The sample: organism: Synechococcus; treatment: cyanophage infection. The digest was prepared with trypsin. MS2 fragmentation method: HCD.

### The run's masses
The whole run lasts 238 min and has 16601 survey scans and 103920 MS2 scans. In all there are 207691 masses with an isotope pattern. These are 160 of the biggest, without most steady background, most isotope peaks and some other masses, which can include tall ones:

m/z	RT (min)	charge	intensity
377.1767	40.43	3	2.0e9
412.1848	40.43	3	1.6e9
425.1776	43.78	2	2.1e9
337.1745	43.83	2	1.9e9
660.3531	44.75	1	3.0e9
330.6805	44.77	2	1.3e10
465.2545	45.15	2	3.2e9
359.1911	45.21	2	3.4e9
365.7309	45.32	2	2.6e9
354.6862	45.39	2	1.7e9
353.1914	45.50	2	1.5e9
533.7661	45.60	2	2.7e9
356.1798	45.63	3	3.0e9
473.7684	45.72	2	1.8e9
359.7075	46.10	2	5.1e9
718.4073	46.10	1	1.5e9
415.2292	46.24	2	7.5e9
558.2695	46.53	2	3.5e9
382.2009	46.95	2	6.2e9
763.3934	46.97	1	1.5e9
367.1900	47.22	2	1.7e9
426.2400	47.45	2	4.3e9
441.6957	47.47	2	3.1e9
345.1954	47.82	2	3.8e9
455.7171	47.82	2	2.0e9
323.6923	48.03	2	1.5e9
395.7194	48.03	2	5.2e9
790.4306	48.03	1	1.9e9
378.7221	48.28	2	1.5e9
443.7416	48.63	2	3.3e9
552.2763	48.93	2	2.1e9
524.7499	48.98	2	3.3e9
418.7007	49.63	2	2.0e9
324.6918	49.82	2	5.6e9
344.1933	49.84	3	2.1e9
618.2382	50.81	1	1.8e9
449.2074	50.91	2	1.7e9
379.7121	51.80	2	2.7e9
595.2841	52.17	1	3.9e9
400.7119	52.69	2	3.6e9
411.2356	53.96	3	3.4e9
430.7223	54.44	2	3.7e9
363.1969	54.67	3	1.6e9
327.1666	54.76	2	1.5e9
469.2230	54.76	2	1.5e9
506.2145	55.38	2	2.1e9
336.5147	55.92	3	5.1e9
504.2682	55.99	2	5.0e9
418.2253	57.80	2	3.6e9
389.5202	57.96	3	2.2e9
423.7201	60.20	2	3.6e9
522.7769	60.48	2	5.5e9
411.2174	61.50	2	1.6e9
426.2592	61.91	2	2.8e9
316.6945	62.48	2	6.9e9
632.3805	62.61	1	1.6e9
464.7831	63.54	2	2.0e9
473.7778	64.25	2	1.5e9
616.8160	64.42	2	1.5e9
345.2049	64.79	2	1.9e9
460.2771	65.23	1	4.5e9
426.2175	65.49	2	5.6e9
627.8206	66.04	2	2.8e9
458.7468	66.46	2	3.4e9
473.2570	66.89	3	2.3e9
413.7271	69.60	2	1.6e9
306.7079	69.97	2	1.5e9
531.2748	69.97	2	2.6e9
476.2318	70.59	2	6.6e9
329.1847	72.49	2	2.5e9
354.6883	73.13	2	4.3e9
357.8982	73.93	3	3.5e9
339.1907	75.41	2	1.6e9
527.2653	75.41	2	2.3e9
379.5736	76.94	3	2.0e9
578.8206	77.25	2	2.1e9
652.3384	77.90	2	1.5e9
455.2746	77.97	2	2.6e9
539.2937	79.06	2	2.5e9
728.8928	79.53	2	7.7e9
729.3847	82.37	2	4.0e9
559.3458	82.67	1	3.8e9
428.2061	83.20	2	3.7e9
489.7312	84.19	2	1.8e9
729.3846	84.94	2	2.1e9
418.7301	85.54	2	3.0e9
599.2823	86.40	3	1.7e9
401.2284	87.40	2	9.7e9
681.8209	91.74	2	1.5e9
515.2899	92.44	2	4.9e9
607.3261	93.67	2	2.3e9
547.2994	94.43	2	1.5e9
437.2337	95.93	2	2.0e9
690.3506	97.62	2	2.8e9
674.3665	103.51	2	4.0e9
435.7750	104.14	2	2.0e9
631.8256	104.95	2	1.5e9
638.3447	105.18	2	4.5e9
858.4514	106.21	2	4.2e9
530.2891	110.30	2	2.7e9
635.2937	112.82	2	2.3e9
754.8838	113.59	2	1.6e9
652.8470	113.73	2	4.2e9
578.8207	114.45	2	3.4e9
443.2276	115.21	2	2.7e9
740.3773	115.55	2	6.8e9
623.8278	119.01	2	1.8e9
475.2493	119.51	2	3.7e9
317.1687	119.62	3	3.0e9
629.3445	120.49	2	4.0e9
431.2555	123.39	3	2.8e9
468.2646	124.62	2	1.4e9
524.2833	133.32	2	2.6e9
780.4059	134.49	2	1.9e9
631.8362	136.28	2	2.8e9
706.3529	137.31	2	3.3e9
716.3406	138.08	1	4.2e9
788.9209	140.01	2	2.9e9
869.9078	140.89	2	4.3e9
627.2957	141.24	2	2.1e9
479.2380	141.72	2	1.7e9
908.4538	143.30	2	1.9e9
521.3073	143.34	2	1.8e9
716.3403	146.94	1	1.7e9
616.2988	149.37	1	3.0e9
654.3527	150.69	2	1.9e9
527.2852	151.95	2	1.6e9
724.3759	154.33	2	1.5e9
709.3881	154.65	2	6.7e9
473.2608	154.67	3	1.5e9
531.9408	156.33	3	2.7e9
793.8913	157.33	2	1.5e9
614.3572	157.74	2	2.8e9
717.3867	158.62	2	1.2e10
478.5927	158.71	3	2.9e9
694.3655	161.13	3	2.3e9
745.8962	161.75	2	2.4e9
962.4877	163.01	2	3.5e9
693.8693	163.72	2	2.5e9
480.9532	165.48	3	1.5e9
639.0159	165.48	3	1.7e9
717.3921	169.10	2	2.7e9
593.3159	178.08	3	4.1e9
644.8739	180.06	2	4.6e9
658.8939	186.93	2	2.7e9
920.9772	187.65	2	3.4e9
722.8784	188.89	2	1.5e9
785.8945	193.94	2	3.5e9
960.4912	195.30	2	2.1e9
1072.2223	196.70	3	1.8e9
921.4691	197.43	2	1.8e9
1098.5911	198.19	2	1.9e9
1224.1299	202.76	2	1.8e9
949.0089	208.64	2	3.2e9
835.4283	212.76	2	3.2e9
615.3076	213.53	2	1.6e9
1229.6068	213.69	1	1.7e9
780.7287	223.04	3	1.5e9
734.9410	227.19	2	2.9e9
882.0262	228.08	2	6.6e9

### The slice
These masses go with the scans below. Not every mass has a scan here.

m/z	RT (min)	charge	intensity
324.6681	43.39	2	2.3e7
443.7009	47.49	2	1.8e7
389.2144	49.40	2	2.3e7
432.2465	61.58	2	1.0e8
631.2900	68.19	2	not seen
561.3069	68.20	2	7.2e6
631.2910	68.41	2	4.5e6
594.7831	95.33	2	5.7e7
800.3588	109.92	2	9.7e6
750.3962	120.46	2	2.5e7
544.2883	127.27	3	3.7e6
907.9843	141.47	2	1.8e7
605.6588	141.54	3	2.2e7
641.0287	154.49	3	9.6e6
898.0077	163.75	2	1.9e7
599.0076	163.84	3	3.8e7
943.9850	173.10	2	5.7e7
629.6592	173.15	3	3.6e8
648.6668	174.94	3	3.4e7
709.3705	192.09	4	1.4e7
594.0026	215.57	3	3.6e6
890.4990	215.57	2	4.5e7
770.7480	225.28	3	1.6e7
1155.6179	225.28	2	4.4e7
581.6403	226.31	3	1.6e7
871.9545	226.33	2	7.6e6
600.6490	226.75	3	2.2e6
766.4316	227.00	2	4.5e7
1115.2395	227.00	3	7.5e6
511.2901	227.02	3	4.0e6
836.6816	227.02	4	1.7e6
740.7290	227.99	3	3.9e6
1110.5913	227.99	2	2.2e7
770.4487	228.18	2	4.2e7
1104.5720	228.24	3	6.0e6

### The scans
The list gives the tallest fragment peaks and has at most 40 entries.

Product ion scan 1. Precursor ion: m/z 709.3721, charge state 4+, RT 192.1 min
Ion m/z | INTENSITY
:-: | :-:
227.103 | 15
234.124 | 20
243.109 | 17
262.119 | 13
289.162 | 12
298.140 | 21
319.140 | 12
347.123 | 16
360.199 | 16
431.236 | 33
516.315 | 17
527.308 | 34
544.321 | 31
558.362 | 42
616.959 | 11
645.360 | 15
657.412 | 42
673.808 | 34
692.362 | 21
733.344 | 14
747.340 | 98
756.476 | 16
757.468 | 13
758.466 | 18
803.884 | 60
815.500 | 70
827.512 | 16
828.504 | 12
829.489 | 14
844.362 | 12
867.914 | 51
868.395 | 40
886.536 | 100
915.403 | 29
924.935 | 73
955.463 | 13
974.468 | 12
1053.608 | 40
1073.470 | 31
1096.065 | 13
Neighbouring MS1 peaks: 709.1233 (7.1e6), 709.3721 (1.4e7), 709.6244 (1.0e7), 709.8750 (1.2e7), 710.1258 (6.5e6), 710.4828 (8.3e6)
Fragment ions:
  243.109 QN internal
  558.362 y6
  616.959 b15^3
  673.808 b11^2
  747.340 b12^2
  803.884 b13^2
  815.500 y9
  867.914 b14^2
  886.536 y10
  924.935 b15^2
  974.468 b16^2
Leading candidate: LKEEERSESEEFIQNVAGTVGLAAVK via the M+1 peak
Certainty: 90%

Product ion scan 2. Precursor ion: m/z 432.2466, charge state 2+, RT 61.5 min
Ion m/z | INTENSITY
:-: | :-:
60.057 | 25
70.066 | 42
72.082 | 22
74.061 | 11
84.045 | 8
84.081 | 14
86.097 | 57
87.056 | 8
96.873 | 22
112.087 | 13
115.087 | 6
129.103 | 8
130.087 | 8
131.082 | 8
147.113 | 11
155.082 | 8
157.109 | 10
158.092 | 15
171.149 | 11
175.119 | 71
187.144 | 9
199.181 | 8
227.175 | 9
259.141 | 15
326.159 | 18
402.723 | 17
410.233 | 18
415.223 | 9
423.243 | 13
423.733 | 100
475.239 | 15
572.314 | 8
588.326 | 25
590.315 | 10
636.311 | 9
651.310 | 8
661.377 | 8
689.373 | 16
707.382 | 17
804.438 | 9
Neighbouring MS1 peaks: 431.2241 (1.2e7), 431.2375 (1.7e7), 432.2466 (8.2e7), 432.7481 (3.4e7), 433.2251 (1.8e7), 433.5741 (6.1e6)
Fragment ions:
  74.061 immonium T
  86.097 immonium L/I
  87.056 immonium N
  112.087 immonium R-NH3
  157.109 y1-H2O
  158.092 y1-NH3
  175.119 y1
  259.141 y2-NH3
  423.243 p-H2O^2
  423.733 p-NH3^2
  475.239 b4
  588.326 b5
  661.377 a6
  689.373 b6
  707.382 y6
Leading candidate: RGNFLTR
Certainty: 98%

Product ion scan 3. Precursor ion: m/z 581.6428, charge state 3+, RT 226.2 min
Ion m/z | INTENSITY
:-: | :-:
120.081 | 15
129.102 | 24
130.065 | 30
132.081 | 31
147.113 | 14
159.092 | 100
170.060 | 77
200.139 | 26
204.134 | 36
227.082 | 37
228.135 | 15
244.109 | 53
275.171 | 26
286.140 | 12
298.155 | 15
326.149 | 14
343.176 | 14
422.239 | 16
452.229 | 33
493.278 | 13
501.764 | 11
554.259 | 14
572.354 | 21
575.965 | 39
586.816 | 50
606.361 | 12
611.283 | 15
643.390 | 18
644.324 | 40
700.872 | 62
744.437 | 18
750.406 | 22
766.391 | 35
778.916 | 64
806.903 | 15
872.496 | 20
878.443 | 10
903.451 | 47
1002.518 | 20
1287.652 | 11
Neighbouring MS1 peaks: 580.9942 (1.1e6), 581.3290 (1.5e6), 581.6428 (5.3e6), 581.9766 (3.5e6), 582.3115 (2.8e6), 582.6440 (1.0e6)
Fragment ions:
  120.081 immonium F
  129.102 y1-H2O
  147.113 y1
  159.092 immonium W
  204.134 y2
  244.109 b2
  275.171 y3
  286.140 LDG internal
  343.176 b3
  422.239 y4
  452.229 y8^2
  493.278 y5
  501.764 y9^2
  575.965 p-NH3^3
  586.816 y11^2
  606.361 y6
  644.324 y12^2
  700.872 y13^2
  750.406 y14^2
  766.391 y7
  778.916 y15^2
  903.451 y8
  1002.518 y9
  1287.652 y12
Leading candidate: WGVLDGLVHC[Carbamidomethyl]LAFAGK
Certainty: 99%
Further peaks fit a co-eluting peptide: NLSAVLEAAGATAAQVVR (3+, m/z 580.99): b2 228.135, y5 572.354, y6 643.390, y7 744.437, y9 872.496

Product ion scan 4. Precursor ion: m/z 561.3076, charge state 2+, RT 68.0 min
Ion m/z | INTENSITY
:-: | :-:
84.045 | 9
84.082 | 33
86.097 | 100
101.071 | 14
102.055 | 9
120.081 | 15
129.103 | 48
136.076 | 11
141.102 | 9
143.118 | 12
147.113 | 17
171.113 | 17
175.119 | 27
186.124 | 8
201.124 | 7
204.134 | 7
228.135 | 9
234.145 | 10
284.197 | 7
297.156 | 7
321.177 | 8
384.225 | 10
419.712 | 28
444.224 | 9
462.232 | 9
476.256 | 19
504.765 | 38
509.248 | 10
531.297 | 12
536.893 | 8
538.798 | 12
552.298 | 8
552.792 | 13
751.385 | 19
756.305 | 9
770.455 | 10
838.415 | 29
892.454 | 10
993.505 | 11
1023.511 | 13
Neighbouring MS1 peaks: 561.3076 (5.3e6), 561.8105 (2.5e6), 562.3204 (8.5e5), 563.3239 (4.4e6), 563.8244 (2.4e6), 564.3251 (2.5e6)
Fragment ions:
  84.045 immonium E-H2O
  84.082 immonium K-NH3
  86.097 immonium L/I
  102.055 immonium E
  175.119 y1
  552.298 p-H2O^2
  552.792 p-NH3^2
  892.454 y8
  993.505 y9
Leading candidate: KTLEMASVSR
Certainty: 90%

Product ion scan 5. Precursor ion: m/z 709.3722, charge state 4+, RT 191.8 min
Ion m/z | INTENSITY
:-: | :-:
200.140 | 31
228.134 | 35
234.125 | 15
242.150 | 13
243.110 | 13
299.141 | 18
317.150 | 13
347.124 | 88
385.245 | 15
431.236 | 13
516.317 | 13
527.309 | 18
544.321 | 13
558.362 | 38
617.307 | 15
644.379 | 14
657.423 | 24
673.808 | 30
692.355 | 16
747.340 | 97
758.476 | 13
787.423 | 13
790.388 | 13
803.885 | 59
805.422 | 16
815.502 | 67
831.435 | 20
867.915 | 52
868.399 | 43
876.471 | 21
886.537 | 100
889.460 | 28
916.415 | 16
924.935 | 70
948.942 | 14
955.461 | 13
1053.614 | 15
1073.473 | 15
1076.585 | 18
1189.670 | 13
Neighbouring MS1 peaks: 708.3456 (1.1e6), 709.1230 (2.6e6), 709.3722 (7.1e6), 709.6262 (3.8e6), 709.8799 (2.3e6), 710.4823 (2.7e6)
Fragment ions:
  228.134 VAG internal
  242.150 IQ internal
  243.110 QN internal
  558.362 y6
  673.808 b11^2
  747.340 b12^2
  758.476 y8
  803.885 b13^2
  815.502 y9
  867.915 b14^2
  886.537 y10
  916.415 b15-NH3^2
  924.935 b15^2
Leading candidate: LKEEERSESEEFIQNVAGTVGLAAVK via the M+1 peak
Certainty: 90%

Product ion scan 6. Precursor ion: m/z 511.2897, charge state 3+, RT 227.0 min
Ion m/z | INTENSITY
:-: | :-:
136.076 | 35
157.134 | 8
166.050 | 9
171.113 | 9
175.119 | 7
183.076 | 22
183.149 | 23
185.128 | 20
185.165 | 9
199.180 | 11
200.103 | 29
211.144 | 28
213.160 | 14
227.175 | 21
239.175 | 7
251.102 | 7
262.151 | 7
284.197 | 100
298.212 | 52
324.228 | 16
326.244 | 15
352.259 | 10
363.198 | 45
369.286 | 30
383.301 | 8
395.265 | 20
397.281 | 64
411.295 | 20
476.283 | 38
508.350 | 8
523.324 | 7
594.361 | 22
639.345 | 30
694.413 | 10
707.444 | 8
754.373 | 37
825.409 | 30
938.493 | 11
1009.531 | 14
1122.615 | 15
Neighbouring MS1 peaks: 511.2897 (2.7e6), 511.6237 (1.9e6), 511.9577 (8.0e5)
Fragment ions:
  136.076 immonium Y
  157.134 LA-CO internal
  175.119 y1
  183.076 b2-NH3
  183.149 PL-CO internal
  185.128 LA internal
  199.180 LL-CO internal
  200.103 b2
  211.144 PL internal
  227.175 LL internal
  262.151 y2
  298.212 LLA internal
  324.228 PLL internal
  363.198 y3
  395.265 PLLA internal
  411.295 LLAL internal
  476.283 y4
  508.350 PLLAL internal
  523.324 b5
  594.361 b6
  639.345 y5
  707.444 b7
  754.373 y6
  825.409 y7
  938.493 y8
  1009.531 y9
  1122.615 y10
Leading candidate: AQPLLALADYITSR
Certainty: 99%

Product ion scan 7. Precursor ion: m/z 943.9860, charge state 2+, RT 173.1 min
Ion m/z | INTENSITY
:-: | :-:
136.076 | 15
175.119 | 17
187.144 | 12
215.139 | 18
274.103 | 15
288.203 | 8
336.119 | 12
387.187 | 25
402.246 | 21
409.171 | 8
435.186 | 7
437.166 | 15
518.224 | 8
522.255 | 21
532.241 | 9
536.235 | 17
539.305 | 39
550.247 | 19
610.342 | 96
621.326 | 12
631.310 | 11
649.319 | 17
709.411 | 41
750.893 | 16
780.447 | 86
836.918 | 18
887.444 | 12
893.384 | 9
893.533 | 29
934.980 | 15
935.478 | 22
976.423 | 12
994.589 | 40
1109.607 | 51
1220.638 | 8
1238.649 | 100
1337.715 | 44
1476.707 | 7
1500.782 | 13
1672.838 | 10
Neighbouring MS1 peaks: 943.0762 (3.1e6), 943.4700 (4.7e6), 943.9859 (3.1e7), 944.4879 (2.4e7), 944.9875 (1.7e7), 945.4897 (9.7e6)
Fragment ions:
  136.076 immonium Y
  175.119 y1
  187.144 a2
  215.139 b2
  274.103 TGD internal
  288.203 y2
  336.119 GDY internal
  387.187 b4
  402.246 y3
  435.186 GDYV internal
  437.166 TGDY internal
  522.255 a5
  532.241 b5-H2O
  539.305 y4
  550.247 b5
  610.342 y5
  621.326 a6
  631.310 b6-H2O
  649.319 b6
  709.411 y6
  750.893 y13^2
  780.447 y7
  836.918 y15^2
  887.444 y16^2
  893.384 b8
  893.533 y8
  934.980 p-H2O^2
  935.478 p-NH3^2
  976.423 b9-H2O
  1109.607 y10
  1220.638 y11-H2O
  1238.649 y11
  1337.715 y12
  1500.782 y13
  1672.838 y15
Leading candidate: LTGDYVEDTIAVAHNLR
Certainty: 99%

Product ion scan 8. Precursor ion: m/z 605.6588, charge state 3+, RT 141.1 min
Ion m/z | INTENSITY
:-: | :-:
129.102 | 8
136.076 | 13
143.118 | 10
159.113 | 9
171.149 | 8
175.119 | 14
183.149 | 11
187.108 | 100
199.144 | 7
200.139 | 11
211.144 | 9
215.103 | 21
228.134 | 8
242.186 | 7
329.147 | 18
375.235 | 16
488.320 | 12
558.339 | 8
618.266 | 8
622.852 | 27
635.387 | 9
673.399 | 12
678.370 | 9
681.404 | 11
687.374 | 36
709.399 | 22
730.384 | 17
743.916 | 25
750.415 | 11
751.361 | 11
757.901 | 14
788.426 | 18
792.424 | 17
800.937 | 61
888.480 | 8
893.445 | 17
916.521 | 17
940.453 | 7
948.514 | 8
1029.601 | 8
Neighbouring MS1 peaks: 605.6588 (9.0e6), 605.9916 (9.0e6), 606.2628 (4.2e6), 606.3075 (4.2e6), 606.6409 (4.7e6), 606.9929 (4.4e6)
Fragment ions:
  175.119 y1
  187.108 a2
  200.139 NL-CO internal
  215.103 b2
  228.134 NL internal
  242.186 LK internal
  329.147 b3
  375.235 y3
  488.320 y4
  622.852 y11^2
  673.399 y6
  678.370 y12-H2O^2
  687.374 y12^2
  743.916 y13^2
  788.426 y7
  792.424 y14-NH3^2
  800.937 y14^2
  916.521 y8
  1029.601 y9
Leading candidate: DVNLESQLKDGQITVR
Certainty: 99%

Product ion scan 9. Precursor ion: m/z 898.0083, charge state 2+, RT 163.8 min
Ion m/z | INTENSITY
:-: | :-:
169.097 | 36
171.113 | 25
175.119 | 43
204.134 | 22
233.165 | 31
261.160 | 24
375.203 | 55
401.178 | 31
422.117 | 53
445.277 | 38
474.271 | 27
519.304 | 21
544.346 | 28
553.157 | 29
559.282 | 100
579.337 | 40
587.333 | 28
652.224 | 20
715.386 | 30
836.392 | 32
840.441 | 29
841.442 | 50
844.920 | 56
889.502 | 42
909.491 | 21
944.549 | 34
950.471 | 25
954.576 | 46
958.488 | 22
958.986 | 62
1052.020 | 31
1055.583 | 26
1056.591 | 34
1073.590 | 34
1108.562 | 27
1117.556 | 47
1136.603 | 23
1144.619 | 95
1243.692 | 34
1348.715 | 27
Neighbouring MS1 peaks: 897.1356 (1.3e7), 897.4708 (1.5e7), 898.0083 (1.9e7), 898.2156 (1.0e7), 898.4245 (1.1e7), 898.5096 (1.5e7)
Fragment ions:
  175.119 y1
  401.178 b3
  841.442 b7
  889.502 p-NH3^2
  954.576 y8
  1055.583 b9
Leading candidate: REDLVIDTLPVQQLR
Certainty: 90%
Further peaks fit a co-eluting peptide: C[Carbamidomethyl]TC[Carbamidomethyl]MVAEESAIVLQGK (2+, m/z 898.42): y2 204.134, b3 422.117, y4 445.277, y5 544.346, b4 553.157, b5 652.224, y10 1073.590, y11 1144.619, y12 1243.692

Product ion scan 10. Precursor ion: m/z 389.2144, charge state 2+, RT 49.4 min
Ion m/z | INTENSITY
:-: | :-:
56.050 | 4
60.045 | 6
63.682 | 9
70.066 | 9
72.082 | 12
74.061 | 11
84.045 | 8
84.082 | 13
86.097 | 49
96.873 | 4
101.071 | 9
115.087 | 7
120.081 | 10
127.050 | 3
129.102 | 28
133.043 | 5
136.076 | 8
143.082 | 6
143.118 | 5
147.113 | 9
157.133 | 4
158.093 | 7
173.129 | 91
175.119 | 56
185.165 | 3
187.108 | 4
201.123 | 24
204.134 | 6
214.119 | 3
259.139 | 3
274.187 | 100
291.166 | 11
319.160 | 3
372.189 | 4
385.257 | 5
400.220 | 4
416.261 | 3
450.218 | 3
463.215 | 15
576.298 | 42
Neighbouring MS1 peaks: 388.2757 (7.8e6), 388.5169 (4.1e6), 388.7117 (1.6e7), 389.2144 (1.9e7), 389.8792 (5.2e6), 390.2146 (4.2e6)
Fragment ions:
  60.045 immonium S
  72.082 immonium V
  74.061 a1
  84.082 immonium K-NH3
  86.097 immonium L/I
  129.102 y1-H2O
  147.113 y1
  173.129 a2
  201.123 b2
  291.166 y3
  463.215 y5
  576.298 y6
Leading candidate: TVIGDGSK via the M+1 peak
Certainty: 95%

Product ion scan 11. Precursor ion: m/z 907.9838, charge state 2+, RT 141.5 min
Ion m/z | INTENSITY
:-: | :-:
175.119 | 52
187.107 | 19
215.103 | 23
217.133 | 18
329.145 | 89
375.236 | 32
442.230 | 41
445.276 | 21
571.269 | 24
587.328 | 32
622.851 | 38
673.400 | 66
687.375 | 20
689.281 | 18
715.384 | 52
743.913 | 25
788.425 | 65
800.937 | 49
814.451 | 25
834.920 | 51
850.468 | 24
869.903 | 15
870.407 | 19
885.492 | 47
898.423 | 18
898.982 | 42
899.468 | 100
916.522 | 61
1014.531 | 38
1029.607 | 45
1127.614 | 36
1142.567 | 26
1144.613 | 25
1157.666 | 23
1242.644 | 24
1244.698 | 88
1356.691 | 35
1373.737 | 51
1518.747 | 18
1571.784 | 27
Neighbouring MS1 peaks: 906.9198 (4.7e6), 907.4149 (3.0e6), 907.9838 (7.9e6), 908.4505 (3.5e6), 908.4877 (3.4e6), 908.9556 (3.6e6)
Same neutral mass as scan 8, in a different charge state and at about the same time. Shared peaks include scan 8's y6, y7, y8, y9, y11^2, y12^2, y13^2 and y14^2.
Fragment ions:
  175.119 y1
  187.107 a2
  215.103 b2
  329.145 b3
  375.236 y3
  442.230 b4
  571.269 b5
  622.851 y11^2
  673.400 y6
  687.375 y12^2
  743.913 y13^2
  788.425 y7
  800.937 y14^2
  850.468 y15^2
  898.982 p-H2O^2
  899.468 p-NH3^2
  916.522 y8
  1029.607 y9
  1142.567 b10
  1157.666 y10
  1244.698 y11
  1373.737 y12
Leading candidate: DVNLESQLKDGQITVR
Certainty: 99%
Further peaks fit a co-eluting peptide: FPSQNDLEAVQGNIQR (2+, m/z 908.45): y5 587.328, y6 715.384, y7 814.451, y8 885.492, y9 1014.531, y10 1127.614, y11 1242.644, y12 1356.691, y14 1571.784

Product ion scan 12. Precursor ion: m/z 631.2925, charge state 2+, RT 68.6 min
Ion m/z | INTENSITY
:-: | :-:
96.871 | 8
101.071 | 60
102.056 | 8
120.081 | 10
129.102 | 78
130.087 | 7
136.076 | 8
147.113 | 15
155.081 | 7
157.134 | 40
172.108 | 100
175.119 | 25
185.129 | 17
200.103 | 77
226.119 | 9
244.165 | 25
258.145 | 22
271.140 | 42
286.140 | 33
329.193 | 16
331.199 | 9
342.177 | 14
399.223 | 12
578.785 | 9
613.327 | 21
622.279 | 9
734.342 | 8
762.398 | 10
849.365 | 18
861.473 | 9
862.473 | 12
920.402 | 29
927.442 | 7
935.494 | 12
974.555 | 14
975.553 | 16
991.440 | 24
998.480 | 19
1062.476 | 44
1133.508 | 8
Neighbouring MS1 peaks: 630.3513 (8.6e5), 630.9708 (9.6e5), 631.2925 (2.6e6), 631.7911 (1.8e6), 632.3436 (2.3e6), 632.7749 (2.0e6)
Fragment ions:
  101.071 a1
  129.102 y1-H2O
  130.087 y1-NH3
  147.113 y1
  172.108 a2
  200.103 b2
  244.165 y2
  271.140 b3
  342.177 b4
  622.279 p-H2O^2
  734.342 y6
  849.365 y7
  920.402 y8
  927.442 y9-CH4SO
  991.440 y9
  998.480 y10-CH4SO
  1062.476 y10
  1133.508 y11
Leading candidate: [Carbamidomethyl]-AAAAADDM[Oxidation]DLPK
Certainty: 85%

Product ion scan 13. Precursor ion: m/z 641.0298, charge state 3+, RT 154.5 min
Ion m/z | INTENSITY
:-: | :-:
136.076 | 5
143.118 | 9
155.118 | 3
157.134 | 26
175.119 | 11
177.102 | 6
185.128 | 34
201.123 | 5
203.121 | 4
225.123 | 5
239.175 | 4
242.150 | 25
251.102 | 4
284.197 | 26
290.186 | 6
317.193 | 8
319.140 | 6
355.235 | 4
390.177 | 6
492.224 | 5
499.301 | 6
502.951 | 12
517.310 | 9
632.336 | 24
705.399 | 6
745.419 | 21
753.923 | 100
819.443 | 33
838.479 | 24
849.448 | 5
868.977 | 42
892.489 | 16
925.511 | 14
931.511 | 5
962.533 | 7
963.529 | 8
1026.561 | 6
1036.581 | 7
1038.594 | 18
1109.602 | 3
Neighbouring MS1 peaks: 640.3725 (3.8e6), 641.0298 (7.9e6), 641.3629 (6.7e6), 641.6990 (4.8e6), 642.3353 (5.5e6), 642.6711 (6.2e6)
Fragment ions:
  157.134 a2
  175.119 y1
  185.128 b2
  201.123 VT internal
  284.197 b3
  317.193 y3
  632.336 y6
  705.399 y13^2
  753.923 y14^2
  819.443 y15^2
  868.977 y16^2
  925.511 y17^2
  1026.561 y10
Leading candidate: AIVMPNLRPPVTTVDAAR
Certainty: 99%

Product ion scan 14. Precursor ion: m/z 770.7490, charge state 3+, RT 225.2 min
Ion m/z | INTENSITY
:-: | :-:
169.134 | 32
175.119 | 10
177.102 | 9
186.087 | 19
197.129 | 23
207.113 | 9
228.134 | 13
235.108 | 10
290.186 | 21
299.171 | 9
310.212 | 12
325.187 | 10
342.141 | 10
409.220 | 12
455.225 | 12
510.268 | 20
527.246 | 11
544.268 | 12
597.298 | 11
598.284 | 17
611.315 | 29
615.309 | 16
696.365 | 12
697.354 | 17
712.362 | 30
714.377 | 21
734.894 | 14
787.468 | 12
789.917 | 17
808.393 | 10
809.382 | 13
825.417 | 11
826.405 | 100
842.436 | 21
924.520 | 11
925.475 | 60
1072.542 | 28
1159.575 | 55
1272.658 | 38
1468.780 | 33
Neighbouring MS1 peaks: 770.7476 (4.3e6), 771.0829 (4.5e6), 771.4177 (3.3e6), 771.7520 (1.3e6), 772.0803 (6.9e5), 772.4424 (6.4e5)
Fragment ions:
  169.134 PV-CO internal
  175.119 y1
  186.087 b2
  197.129 PV internal
  207.113 SF-CO internal
  228.134 VQ internal
  235.108 SF internal
  299.171 AVQ internal
  310.212 PVL internal
  325.187 VQP internal
  342.141 b4-H2O
  409.220 y3
  455.225 b5-H2O
  510.268 y4
  527.246 b6-NH3
  544.268 b6
  597.298 b7-H2O
  598.284 b7-NH3
  611.315 y5
  615.309 b7
  696.365 b8-H2O
  697.354 b8-NH3
  712.362 y6
  714.377 b8
  734.894 y13^2
  789.917 y14-H2O^2
  808.393 y7-H2O
  809.382 y7-NH3
  825.417 b9-NH3
  826.405 y7
  842.436 b9
  925.475 y8
  1072.542 y9
  1159.575 y10
  1272.658 y11
  1468.780 y13
Leading candidate: ANSSLAAVQPVLSFVNTTTSFR
Certainty: 90%

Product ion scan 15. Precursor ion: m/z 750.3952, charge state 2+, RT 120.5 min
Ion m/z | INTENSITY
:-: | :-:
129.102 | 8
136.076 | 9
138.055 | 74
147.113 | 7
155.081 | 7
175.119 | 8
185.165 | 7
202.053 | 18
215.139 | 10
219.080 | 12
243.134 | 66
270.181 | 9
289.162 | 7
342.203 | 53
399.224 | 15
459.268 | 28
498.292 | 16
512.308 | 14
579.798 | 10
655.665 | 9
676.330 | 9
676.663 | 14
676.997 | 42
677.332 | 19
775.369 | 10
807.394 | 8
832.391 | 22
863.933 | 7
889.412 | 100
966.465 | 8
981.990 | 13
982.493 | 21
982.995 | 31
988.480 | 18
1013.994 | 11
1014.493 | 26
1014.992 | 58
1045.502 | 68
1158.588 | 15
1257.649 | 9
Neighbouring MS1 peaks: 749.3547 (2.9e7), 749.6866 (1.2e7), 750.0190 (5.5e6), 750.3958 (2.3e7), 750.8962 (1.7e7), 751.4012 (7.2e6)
Fragment ions:
  175.119 y1
  215.139 a2
  243.134 b2
  270.181 VIG internal
  289.162 y2
  342.203 b3
  399.224 EVIG internal
  459.268 y4
  512.308 b5
  579.798 y13^2
  775.369 y8
  832.391 y9
  889.412 y10
  988.480 y11
  1045.502 y12
  1158.588 y13
  1257.649 y14
Leading candidate: IEVIGVGGGGSN[Deamidated]AVNR
Certainty: 95%

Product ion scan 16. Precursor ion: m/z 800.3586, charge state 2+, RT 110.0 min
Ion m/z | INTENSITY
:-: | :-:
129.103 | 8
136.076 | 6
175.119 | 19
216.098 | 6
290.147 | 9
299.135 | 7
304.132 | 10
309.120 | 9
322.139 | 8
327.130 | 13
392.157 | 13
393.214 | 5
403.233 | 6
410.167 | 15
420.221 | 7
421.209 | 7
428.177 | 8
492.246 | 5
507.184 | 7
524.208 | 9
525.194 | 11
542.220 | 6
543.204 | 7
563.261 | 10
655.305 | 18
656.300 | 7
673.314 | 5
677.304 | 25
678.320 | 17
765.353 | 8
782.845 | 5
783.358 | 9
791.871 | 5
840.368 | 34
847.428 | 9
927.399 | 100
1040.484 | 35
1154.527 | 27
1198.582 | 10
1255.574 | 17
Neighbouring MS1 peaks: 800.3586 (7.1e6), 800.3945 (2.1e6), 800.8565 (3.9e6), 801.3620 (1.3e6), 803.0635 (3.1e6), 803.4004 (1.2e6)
Fragment ions:
  136.076 immonium Y
  175.119 y1
  216.098 a3
  290.147 y2
  327.130 b4-H2O
  403.233 y3
  428.177 b5-H2O
  542.220 b6-H2O
  543.204 b6-NH3
  563.261 y4
  655.305 b7-H2O
  673.314 b7
  677.304 y5
  840.368 y6
  927.399 y7
  1040.484 y8
  1154.527 y9
  1255.574 y10
Leading candidate: EGGTTNLSYNC[Carbamidomethyl]LDR
Certainty: 99%

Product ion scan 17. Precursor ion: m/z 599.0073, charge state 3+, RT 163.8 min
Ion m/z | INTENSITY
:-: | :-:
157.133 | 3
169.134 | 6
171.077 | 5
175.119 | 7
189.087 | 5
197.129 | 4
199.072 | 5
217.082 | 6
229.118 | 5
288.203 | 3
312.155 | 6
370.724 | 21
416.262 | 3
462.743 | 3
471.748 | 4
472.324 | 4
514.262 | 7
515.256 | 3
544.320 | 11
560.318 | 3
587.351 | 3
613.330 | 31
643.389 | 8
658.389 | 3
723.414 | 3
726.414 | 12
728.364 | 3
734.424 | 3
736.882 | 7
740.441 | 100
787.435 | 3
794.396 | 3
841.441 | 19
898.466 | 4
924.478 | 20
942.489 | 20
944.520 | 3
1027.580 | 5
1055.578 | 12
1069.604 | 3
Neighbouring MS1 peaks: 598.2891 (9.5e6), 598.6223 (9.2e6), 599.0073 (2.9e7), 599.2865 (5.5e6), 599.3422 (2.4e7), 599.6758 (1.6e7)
The same neutral mass as scan 9, in a different charge state and at about the same time. Shared peaks include that scan's b7, b9 and y1.
Fragment ions:
  169.134 PV-CO internal
  175.119 y1
  189.087 DT-CO internal
  197.129 PV internal
  199.072 DT-H2O internal
  217.082 DT internal
  229.118 DL internal
  288.203 y2
  370.724 y6^2
  416.262 y3
  462.743 b8-H2O^2
  471.748 b8^2
  514.262 b4
  544.320 y4
  613.330 b5
  643.389 y5
  723.414 y6-NH3
  726.414 b6
  740.441 y6
  841.441 b7
  924.478 b8-H2O
  942.489 b8
  1027.580 a9
  1055.578 b9
  1069.604 y9
Leading candidate: REDLVIDTLPVQQLR
Certainty: 99%

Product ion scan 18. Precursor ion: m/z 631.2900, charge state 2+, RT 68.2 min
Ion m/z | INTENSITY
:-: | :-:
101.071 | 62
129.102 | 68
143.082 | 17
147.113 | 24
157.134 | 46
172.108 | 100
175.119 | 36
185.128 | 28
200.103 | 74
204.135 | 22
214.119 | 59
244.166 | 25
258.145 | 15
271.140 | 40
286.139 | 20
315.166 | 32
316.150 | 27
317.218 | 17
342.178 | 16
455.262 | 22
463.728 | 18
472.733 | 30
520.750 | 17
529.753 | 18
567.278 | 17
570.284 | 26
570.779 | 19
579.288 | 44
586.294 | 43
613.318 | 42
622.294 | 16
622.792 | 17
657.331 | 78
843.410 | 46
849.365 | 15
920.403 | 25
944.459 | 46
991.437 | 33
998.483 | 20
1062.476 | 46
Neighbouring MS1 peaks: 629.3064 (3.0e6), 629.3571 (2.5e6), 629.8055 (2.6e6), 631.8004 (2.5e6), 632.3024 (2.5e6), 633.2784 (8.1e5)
Same precursor as scan 12 and at about the same time. Recurring here: that scan's b3, b4, y1, y2, y7, y8, y9 and y10.
Fragment ions:
  101.071 a1
  129.102 y1-H2O
  147.113 y1
  172.108 a2
  200.103 b2
  214.119 AAA internal
  244.166 y2
  271.140 b3
  342.178 b4
  849.365 y7
  920.403 y8
  991.437 y9
  998.483 y10-CH4SO
  1062.476 y10
Leading candidate: [Carbamidomethyl]-AAAAADDM[Oxidation]DLPK
Certainty: 70%

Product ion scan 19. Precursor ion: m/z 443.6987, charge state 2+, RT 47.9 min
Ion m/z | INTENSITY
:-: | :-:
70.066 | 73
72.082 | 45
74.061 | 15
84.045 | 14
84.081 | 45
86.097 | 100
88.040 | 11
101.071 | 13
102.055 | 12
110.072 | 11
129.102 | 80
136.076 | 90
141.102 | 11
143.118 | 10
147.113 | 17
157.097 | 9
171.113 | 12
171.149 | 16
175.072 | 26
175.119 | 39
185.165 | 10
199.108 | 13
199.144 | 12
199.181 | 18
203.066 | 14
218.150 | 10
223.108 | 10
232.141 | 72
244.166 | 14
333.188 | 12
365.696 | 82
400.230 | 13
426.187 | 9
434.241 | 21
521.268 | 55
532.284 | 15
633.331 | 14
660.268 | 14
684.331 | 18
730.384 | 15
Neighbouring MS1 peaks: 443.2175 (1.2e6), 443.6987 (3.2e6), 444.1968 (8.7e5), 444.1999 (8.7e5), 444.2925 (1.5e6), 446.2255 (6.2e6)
Fragment ions:
  74.061 immonium T
  88.040 a1
  136.076 immonium Y
  175.072 a2
  175.119 y1
  203.066 b2
  333.188 y3
  434.241 y4
  521.268 y5
  684.331 y6
Leading candidate: DSYSTGTR
Certainty: 90%

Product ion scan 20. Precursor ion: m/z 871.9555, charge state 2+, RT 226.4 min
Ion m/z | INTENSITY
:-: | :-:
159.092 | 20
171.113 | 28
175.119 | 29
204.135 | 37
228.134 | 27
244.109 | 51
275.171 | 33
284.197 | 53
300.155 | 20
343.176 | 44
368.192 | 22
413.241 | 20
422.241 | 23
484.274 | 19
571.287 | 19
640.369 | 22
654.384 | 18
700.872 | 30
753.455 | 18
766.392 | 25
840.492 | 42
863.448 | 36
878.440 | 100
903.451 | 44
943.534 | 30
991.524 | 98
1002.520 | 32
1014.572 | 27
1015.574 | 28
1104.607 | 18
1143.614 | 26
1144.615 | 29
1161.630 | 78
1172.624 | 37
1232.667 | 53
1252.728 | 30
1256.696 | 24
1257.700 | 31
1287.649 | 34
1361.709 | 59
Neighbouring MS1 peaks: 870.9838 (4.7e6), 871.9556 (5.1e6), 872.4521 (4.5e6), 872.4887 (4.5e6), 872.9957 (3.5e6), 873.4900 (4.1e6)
Same neutral mass as scan 3, at another charge and at about the same time. The peaks in common include that scan's y2, y3, y4, y7, y8, y9, y12 and y13^2.
Fragment ions:
  159.092 immonium W
  204.135 y2
  244.109 b2
  275.171 y3
  343.176 b3
  422.241 y4
  571.287 b5
  700.872 y13^2
  766.392 y7
  863.448 p-NH3^2
  903.451 y8
  1002.520 y9
  1172.624 y11
  1287.649 y12
Leading candidate: WGVLDGLVHC[Carbamidomethyl]LAFAGK
Certainty: 99%
Further peaks fit a co-eluting peptide: VALVEAGIIGMTVSEVR (2+, m/z 872.49): b2 171.113, y1 175.119, b3 284.197, b7 640.369, b8 753.455, y8 878.440, y9 991.524, y10 1104.607, y11 1161.630, y12 1232.667, y13 1361.709

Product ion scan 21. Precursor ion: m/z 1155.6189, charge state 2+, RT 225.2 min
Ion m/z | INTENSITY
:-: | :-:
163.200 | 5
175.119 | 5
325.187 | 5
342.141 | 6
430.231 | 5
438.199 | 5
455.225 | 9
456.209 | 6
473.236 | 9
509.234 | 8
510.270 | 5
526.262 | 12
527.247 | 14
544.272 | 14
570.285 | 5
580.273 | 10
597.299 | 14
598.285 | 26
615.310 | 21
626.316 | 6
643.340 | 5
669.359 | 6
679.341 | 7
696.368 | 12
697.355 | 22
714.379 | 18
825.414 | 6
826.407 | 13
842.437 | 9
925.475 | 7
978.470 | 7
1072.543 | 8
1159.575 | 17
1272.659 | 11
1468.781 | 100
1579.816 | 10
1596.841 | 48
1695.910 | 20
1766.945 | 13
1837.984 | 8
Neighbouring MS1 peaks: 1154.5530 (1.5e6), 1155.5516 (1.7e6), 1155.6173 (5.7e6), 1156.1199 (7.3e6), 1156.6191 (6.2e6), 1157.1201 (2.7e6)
Same neutral mass as scan 14, at another charge and at about the same time. The peaks in common include that scan's y1, y4, y7, y8, y9, y10, y11 and y13.
Fragment ions:
  175.119 y1
  325.187 VQP internal
  342.141 b4-H2O
  455.225 b5-H2O
  456.209 b5-NH3
  473.236 b5
  510.270 y4
  526.262 b6-H2O
  527.247 b6-NH3
  544.272 b6
  597.299 b7-H2O
  598.285 b7-NH3
  615.310 b7
  696.368 b8-H2O
  697.355 b8-NH3
  714.379 b8
  825.414 b9-NH3
  826.407 y7
  842.437 b9
  925.475 y8
  1072.543 y9
  1159.575 y10
  1272.659 y11
  1468.781 y13
  1579.816 y14-NH3
  1596.841 y14
  1695.910 y15
  1766.945 y16
  1837.984 y17
Leading candidate: ANSSLAAVQPVLSFVNTTTSFR
Certainty: 90%

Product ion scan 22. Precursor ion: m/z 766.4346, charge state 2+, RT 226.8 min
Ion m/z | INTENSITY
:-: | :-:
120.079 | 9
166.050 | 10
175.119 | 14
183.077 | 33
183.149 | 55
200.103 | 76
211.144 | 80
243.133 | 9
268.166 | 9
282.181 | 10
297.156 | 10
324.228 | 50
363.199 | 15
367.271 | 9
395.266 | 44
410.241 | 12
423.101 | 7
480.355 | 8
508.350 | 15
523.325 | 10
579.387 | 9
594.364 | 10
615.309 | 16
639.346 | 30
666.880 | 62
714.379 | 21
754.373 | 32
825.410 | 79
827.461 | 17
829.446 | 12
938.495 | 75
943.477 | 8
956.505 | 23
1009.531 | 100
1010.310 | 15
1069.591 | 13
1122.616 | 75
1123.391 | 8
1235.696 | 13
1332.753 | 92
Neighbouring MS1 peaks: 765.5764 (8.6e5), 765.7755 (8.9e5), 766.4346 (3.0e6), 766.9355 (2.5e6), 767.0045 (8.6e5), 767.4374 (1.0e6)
The same neutral mass as scan 6, at another charge and at about the same time. Shared peaks include scan 6's y1, y3, y5, y6, y7, y8, y9 and y10.
Fragment ions:
  175.119 y1
  183.077 b2-NH3
  183.149 PL-CO internal
  200.103 b2
  211.144 PL internal
  297.156 b3
  324.228 PLL internal
  363.199 y3
  395.266 PLLA internal
  410.241 b4
  508.350 PLLAL internal
  523.325 b5
  579.387 PLLALA internal
  594.364 b6
  639.346 y5
  666.880 y12^2
  754.373 y6
  825.410 y7
  938.495 y8
  1009.531 y9
  1122.616 y10
  1235.696 y11
  1332.753 y12
Leading candidate: AQPLLALADYITSR
Certainty: 90%

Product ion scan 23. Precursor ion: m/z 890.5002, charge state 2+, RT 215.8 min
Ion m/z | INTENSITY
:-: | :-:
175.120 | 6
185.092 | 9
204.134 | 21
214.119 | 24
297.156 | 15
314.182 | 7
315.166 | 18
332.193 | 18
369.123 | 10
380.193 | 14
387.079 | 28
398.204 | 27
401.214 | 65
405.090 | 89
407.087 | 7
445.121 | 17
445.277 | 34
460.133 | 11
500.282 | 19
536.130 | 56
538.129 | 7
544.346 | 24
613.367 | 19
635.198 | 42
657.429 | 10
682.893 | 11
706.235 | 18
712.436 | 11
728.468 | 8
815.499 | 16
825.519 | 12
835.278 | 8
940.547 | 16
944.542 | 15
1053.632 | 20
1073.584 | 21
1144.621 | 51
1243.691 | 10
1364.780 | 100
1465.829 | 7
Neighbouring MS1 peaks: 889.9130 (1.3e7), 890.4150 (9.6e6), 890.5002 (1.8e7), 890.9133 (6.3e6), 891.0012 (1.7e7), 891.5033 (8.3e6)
Fragment ions:
  175.120 y1
  214.119 b2
  297.156 b3-H2O
  315.166 b3
  398.204 b4-H2O
  401.214 y3
  500.282 y4
  613.367 y5
  682.893 y12^2
  712.436 y6
  825.519 y7
  940.547 y8
  1053.632 y9
  1364.780 y12
  1465.829 y13
Leading candidate: VNTTPDVLDLVLVPER
Certainty: 99%

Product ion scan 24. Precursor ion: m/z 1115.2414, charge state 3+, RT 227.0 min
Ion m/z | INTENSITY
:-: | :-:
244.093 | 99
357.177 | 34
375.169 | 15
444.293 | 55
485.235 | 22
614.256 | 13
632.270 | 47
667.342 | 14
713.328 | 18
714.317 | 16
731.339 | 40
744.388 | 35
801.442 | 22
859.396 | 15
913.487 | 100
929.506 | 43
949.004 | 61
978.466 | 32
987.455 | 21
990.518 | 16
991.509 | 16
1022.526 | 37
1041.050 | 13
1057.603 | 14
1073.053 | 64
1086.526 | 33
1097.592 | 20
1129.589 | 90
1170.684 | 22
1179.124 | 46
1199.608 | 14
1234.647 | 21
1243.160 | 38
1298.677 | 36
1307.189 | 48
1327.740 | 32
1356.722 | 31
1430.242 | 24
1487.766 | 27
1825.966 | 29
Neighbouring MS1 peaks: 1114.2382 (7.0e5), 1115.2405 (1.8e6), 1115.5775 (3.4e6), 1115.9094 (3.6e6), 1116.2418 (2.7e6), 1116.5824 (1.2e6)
Fragment ions:
  244.093 b2
  357.177 b3
  375.169 QM[Oxidation]V internal
  444.293 y4
  485.235 b4
  614.256 b5-H2O
  632.270 b5
  667.342 b6-CH4SO
  713.328 b6-H2O
  714.317 b6-NH3
  731.339 b6
  744.388 y14^2
  801.442 y7
  859.396 b7
  913.487 y17^2
  929.506 y9
  949.004 y18^2
  987.455 b8
  990.518 y19-CH4SO^2
  1022.526 y19^2
  1041.050 y20-CH4SO^2
  1057.603 y10
  1073.053 y20^2
  1086.526 b9
  1097.592 y21-CH4SO^2
  1129.589 y21^2
  1170.684 y11
  1179.124 y22^2
  1199.608 b10
  1234.647 y23-NH3^2
  1243.160 y23^2
  1298.677 y24-NH3^2
  1307.189 y24^2
  1356.722 y25^2
  1430.242 y26^2
  1487.766 y14
  1825.966 y17
Leading candidate: DQIQM[Oxidation]VQQVLTM[Oxidation]APQISDDLKGALEDGLVR
Certainty: 99%

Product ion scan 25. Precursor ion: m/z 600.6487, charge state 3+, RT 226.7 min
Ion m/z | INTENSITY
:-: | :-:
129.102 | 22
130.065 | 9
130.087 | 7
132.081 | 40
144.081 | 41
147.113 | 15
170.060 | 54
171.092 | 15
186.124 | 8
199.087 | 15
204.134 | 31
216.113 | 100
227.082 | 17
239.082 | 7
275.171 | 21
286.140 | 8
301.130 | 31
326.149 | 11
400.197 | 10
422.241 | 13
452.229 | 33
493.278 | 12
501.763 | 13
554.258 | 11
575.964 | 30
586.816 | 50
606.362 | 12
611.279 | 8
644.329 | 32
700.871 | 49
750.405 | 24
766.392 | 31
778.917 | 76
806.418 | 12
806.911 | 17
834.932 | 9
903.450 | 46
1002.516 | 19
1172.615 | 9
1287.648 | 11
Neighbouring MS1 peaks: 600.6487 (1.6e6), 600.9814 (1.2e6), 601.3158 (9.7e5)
Compared with scan 3, the neutral mass is about 57.02 Da heavier. Recurring here: that scan's y9, y9^2, y11^2, y12, y12^2, y13^2, y14^2 and y15^2. Moved by the same mass: scan 3's b2 to 301.130, b3 to 400.197.
Fragment ions:
  129.102 y1-H2O
  130.087 y1-NH3
  147.113 y1
  186.124 y2-H2O
  204.134 y2
  216.113 a1
  275.171 y3
  286.140 LDG internal
  301.130 b2
  400.197 b3
  422.241 y4
  452.229 y8^2
  493.278 y5
  501.763 y9^2
  586.816 y11^2
  606.362 y6
  644.329 y12^2
  700.871 y13^2
  750.405 y14^2
  766.392 y7
  778.917 y15^2
  903.450 y8
  1002.516 y9
  1172.615 y11
  1287.648 y12
Leading candidate: [Carbamidomethyl]-WGVLDGLVHC[Carbamidomethyl]LAFAGK
Certainty: 50%

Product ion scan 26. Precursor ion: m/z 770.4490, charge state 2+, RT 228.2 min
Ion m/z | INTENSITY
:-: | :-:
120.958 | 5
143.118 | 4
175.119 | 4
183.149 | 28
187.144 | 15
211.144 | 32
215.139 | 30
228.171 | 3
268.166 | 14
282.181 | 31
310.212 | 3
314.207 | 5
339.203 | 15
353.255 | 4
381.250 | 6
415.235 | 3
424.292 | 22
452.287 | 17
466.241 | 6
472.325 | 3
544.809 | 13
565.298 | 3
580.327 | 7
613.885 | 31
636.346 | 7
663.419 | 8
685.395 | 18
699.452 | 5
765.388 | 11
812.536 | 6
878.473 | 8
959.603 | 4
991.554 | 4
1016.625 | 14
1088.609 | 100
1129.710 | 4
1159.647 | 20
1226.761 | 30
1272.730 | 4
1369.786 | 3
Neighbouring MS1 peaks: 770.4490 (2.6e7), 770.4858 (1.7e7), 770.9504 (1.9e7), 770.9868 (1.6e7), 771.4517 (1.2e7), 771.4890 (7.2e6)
Fragment ions:
  143.118 a2
  175.119 y1
  183.149 LP-CO internal
  211.144 LP internal
  268.166 b3
  282.181 PLA internal
  353.255 a4
  381.250 b4
  424.292 a5
  452.287 b5
  466.241 y4
  544.809 y10^2
  580.327 y11^2
  636.346 y6
  685.395 y13^2
  765.388 y7
  878.473 y8
  991.554 y9
  1088.609 y10
  1159.647 y11
  1272.730 y12
  1369.786 y13
Leading candidate: GLPLAPLLEAVGSFR
Certainty: 99%
Further peaks fit a co-eluting peptide: TIVPLGFLQVALLR (2+, m/z 770.48): b2 215.139, b3 314.207, y4 472.325, y6 699.452, y7 812.536, y8 959.603, y9 1016.625, y10 1129.710, y11 1226.761

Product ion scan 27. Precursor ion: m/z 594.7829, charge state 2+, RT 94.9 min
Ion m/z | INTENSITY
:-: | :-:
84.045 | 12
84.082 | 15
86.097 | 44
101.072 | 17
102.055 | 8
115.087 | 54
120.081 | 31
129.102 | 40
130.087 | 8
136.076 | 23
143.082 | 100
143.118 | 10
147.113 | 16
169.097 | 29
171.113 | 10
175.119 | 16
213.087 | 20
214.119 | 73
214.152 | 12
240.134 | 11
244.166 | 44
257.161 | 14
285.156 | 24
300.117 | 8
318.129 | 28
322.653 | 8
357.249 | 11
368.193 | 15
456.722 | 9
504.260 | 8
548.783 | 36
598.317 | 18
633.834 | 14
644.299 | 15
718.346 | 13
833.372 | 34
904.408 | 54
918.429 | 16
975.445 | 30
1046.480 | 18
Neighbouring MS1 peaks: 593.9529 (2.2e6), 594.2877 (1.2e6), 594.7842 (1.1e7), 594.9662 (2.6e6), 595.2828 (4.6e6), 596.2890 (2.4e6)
Fragment ions:
  84.082 immonium K-NH3
  86.097 immonium L/I
  115.087 a2
  129.102 y1-H2O
  130.087 y1-NH3
  143.082 b2
  147.113 y1
  214.119 b3
  244.166 y2
  257.161 a4
  285.156 b4
  357.249 y3
  718.346 y6
  833.372 y7
  904.408 y8
  975.445 y9
  1046.480 y10
Leading candidate: AAAAADDMDLPK
Certainty: 99%

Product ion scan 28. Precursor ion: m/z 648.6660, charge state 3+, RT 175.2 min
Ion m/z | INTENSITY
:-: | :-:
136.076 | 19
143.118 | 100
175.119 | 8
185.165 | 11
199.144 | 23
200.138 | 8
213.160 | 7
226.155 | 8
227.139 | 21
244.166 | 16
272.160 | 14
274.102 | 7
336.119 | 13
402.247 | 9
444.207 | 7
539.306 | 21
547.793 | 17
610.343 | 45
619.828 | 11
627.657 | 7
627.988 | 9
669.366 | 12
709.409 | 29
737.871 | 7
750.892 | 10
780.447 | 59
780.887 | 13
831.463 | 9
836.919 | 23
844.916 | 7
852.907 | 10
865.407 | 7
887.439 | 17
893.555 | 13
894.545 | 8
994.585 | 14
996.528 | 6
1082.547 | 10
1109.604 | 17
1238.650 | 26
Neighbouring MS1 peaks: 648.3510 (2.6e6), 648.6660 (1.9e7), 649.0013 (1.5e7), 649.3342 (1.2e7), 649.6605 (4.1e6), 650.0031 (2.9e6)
Against scan 7, this peptide measures about 57.02 Da heavier. The peaks in common include that scan's y5, y6, y7, y10, y11, y13^2, y15^2 and y16^2. Shifted by that mass: scan 7's b2 to 272.160, b4 to 444.207.
Fragment ions:
  136.076 immonium Y
  143.118 a1
  175.119 y1
  244.166 a2
  272.160 b2
  274.102 TGD internal
  336.119 GDY internal
  402.247 y3
  444.207 b4
  539.306 y4
  610.343 y5
  619.828 y11^2
  669.366 y12^2
  709.409 y6
  750.892 y13^2
  780.447 y7
  836.919 y15^2
  887.439 y16^2
  994.585 y9
  1109.604 y10
  1238.650 y11
Leading candidate: [Carbamidomethyl]-LTGDYVEDTIAVAHNLR
Certainty: 80%

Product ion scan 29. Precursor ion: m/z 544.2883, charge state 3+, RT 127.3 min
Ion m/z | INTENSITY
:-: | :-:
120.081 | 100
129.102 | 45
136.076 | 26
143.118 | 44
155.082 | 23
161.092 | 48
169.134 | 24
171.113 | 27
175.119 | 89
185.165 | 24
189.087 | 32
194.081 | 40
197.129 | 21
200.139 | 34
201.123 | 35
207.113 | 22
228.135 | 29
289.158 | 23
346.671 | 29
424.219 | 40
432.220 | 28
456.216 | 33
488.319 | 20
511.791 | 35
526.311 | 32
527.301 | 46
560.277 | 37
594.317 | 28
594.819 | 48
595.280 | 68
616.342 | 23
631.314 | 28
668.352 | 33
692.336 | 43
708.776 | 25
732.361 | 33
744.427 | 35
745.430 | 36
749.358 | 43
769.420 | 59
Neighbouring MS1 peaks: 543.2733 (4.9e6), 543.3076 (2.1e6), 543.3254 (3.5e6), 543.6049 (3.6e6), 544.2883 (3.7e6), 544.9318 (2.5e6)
Fragment ions:
  136.076 immonium Y
  175.119 y1
  346.671 y6^2
  432.220 y4
  595.280 y5
  692.336 y6
  749.358 y7
  769.420 b7
Leading candidate: LRDAALELGPYGAER
Certainty: 99%

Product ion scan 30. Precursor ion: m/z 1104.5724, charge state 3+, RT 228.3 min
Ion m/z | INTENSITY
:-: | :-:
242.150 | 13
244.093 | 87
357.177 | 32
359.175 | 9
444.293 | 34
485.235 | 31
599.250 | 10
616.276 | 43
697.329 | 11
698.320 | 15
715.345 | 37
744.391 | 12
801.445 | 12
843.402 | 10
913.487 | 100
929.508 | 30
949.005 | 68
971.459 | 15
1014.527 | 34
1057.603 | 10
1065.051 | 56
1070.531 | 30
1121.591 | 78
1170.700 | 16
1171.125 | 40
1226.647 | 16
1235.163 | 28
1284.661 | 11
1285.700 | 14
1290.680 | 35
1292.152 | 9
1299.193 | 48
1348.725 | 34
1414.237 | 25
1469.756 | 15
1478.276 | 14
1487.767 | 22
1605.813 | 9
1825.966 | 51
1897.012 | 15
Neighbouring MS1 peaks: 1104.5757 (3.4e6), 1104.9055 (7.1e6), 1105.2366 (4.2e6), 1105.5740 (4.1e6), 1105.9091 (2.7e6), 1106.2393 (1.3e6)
Against scan 24, the neutral mass is about 32.01 Da lighter. The peaks in common include scan 24's y7, y9, y10, y14, y14^2, y17, y17^2 and y18^2. Moved by the same mass, divided by the ion's charge: scan 24's y26^2 to 1414.237.
Fragment ions:
  242.150 QI internal
  244.093 b2
  357.177 b3
  359.175 QMV internal
  444.293 y4
  485.235 b4
  599.250 b5-NH3
  616.276 b5
  697.329 b6-H2O
  698.320 b6-NH3
  715.345 b6
  744.391 y14^2
  801.445 y7
  843.402 b7
  913.487 y17^2
  929.508 y9
  949.005 y18^2
  971.459 b8
  1014.527 y19^2
  1057.603 y10
  1065.051 y20^2
  1070.531 b9
  1121.591 y21^2
  1171.125 y22^2
  1226.647 y23-NH3^2
  1235.163 y23^2
  1284.661 b11
  1285.700 y12
  1290.680 y24-NH3^2
  1299.193 y24^2
  1348.725 y25^2
  1414.237 y26^2
  1469.756 y14-H2O
  1478.276 y27^2
  1487.767 y14
  1825.966 y17
  1897.012 y18
Leading candidate: DQIQMVQQVLTMAPQISDDLKGALEDGLVR
Certainty: 99%

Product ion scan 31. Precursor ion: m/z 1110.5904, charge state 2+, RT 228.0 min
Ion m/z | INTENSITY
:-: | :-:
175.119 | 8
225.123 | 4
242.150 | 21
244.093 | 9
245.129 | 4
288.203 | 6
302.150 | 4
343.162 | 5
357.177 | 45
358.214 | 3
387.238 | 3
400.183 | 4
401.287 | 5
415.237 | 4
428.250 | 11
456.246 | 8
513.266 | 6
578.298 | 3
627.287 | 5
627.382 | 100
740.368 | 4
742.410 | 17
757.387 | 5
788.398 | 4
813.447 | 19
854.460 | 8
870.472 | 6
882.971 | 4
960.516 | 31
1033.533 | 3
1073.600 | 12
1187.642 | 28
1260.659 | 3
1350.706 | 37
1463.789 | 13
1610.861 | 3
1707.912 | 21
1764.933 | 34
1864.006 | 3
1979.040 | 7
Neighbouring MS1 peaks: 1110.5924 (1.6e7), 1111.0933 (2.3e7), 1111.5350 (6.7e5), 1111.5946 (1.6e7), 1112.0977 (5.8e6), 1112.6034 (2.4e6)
Fragment ions:
  175.119 y1
  225.123 b2-NH3
  242.150 b2
  244.093 QD internal
  245.129 PF internal
  288.203 y2
  302.150 GPF internal
  343.162 QDV internal
  357.177 b3
  358.214 PFL internal
  400.183 QDVG internal
  401.287 y3
  415.237 GPFL internal
  428.250 a4
  456.246 b4
  513.266 b5
  627.382 y5
  740.368 b7-NH3
  742.410 y6
  757.387 b7
  813.447 y7
  854.460 y14^2
  870.472 b8
  882.971 y15^2
  960.516 y8
  1033.533 b9
  1073.600 y9
  1187.642 y10
  1260.659 b11
  1350.706 y11
  1463.789 y12
  1610.861 y13
  1707.912 y14
  1764.933 y15
  1864.006 y16
  1979.040 y17
Leading candidate: IQDVGPFLYNLFADPEIIR
Certainty: 99%

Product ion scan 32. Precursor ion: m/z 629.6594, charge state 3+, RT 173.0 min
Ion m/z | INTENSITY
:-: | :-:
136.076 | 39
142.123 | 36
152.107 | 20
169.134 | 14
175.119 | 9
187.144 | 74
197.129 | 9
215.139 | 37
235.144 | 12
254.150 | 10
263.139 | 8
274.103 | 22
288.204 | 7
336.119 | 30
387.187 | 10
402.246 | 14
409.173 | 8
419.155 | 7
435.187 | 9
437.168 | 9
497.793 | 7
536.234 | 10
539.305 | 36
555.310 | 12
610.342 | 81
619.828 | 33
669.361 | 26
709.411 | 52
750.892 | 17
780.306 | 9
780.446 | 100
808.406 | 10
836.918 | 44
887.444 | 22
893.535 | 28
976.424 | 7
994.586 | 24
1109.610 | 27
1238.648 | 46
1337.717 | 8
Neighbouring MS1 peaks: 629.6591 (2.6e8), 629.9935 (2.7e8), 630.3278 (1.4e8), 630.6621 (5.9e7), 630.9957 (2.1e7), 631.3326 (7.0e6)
The same neutral mass as scan 7, in a different charge state and at about the same time. Shared peaks include scan 7's y7, y8, y10, y11, y12, y13^2, y15^2 and y16^2.
Fragment ions:
  136.076 immonium Y
  175.119 y1
  187.144 a2
  197.129 b2-H2O
  215.139 b2
  235.144 YV-CO internal
  254.150 b3-H2O
  263.139 YV internal
  274.103 TGD internal
  288.204 y2
  336.119 GDY internal
  387.187 b4
  402.246 y3
  435.187 GDYV internal
  437.168 TGDY internal
  497.793 y9^2
  539.305 y4
  555.310 y10^2
  610.342 y5
  619.828 y11^2
  669.361 y12^2
  709.411 y6
  750.892 y13^2
  780.446 y7
  808.406 y14^2
  836.918 y15^2
  887.444 y16^2
  893.535 y8
  976.424 b9-H2O
  994.586 y9
  1109.610 y10
  1238.648 y11
  1337.717 y12
Leading candidate: LTGDYVEDTIAVAHNLR
Certainty: 99%

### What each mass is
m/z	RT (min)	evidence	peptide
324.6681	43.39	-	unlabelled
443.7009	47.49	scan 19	DSYSTGTR
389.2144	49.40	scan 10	TVIGDGSK via the M+1 peak
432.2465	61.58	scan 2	RGNFLTR
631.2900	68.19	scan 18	[Carbamidomethyl]-AAAAADDM[Oxidation]DLPK (uncertain)
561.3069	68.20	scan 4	KTLEMASVSR
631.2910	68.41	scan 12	[Carbamidomethyl]-AAAAADDM[Oxidation]DLPK
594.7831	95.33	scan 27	AAAAADDMDLPK
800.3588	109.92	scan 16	EGGTTNLSYNC[Carbamidomethyl]LDR
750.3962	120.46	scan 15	IEVIGVGGGGSN[Deamidated]AVNR
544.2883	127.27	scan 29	LRDAALELGPYGAER
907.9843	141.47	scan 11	DVNLESQLKDGQITVR
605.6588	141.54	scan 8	DVNLESQLKDGQITVR
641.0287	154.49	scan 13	AIVMPNLRPPVTTVDAAR
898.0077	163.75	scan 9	REDLVIDTLPVQQLR
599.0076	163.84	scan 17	REDLVIDTLPVQQLR
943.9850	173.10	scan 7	LTGDYVEDTIAVAHNLR
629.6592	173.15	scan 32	LTGDYVEDTIAVAHNLR
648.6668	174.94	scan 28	[Carbamidomethyl]-LTGDYVEDTIAVAHNLR (uncertain)
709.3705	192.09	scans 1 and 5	LKEEERSESEEFIQNVAGTVGLAAVK via the M+1 peak
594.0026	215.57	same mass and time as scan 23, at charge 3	VNTTPDVLDLVLVPER
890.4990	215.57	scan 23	VNTTPDVLDLVLVPER
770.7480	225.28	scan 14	ANSSLAAVQPVLSFVNTTTSFR
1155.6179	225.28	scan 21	ANSSLAAVQPVLSFVNTTTSFR
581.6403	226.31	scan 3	WGVLDGLVHC[Carbamidomethyl]LAFAGK
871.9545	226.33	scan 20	WGVLDGLVHC[Carbamidomethyl]LAFAGK
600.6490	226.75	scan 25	[Carbamidomethyl]-WGVLDGLVHC[Carbamidomethyl]LAFAGK (uncertain)
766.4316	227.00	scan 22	AQPLLALADYITSR
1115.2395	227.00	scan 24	DQIQM[Oxidation]VQQVLTM[Oxidation]APQISDDLKGALEDGLVR
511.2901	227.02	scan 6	AQPLLALADYITSR
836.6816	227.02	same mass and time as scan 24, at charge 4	DQIQM[Oxidation]VQQVLTM[Oxidation]APQISDDLKGALEDGLVR
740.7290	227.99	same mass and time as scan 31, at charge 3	IQDVGPFLYNLFADPEIIR
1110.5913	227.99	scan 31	IQDVGPFLYNLFADPEIIR
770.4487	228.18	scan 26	GLPLAPLLEAVGSFR
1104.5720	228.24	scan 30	DQIQMVQQVLTMAPQISDDLKGALEDGLVR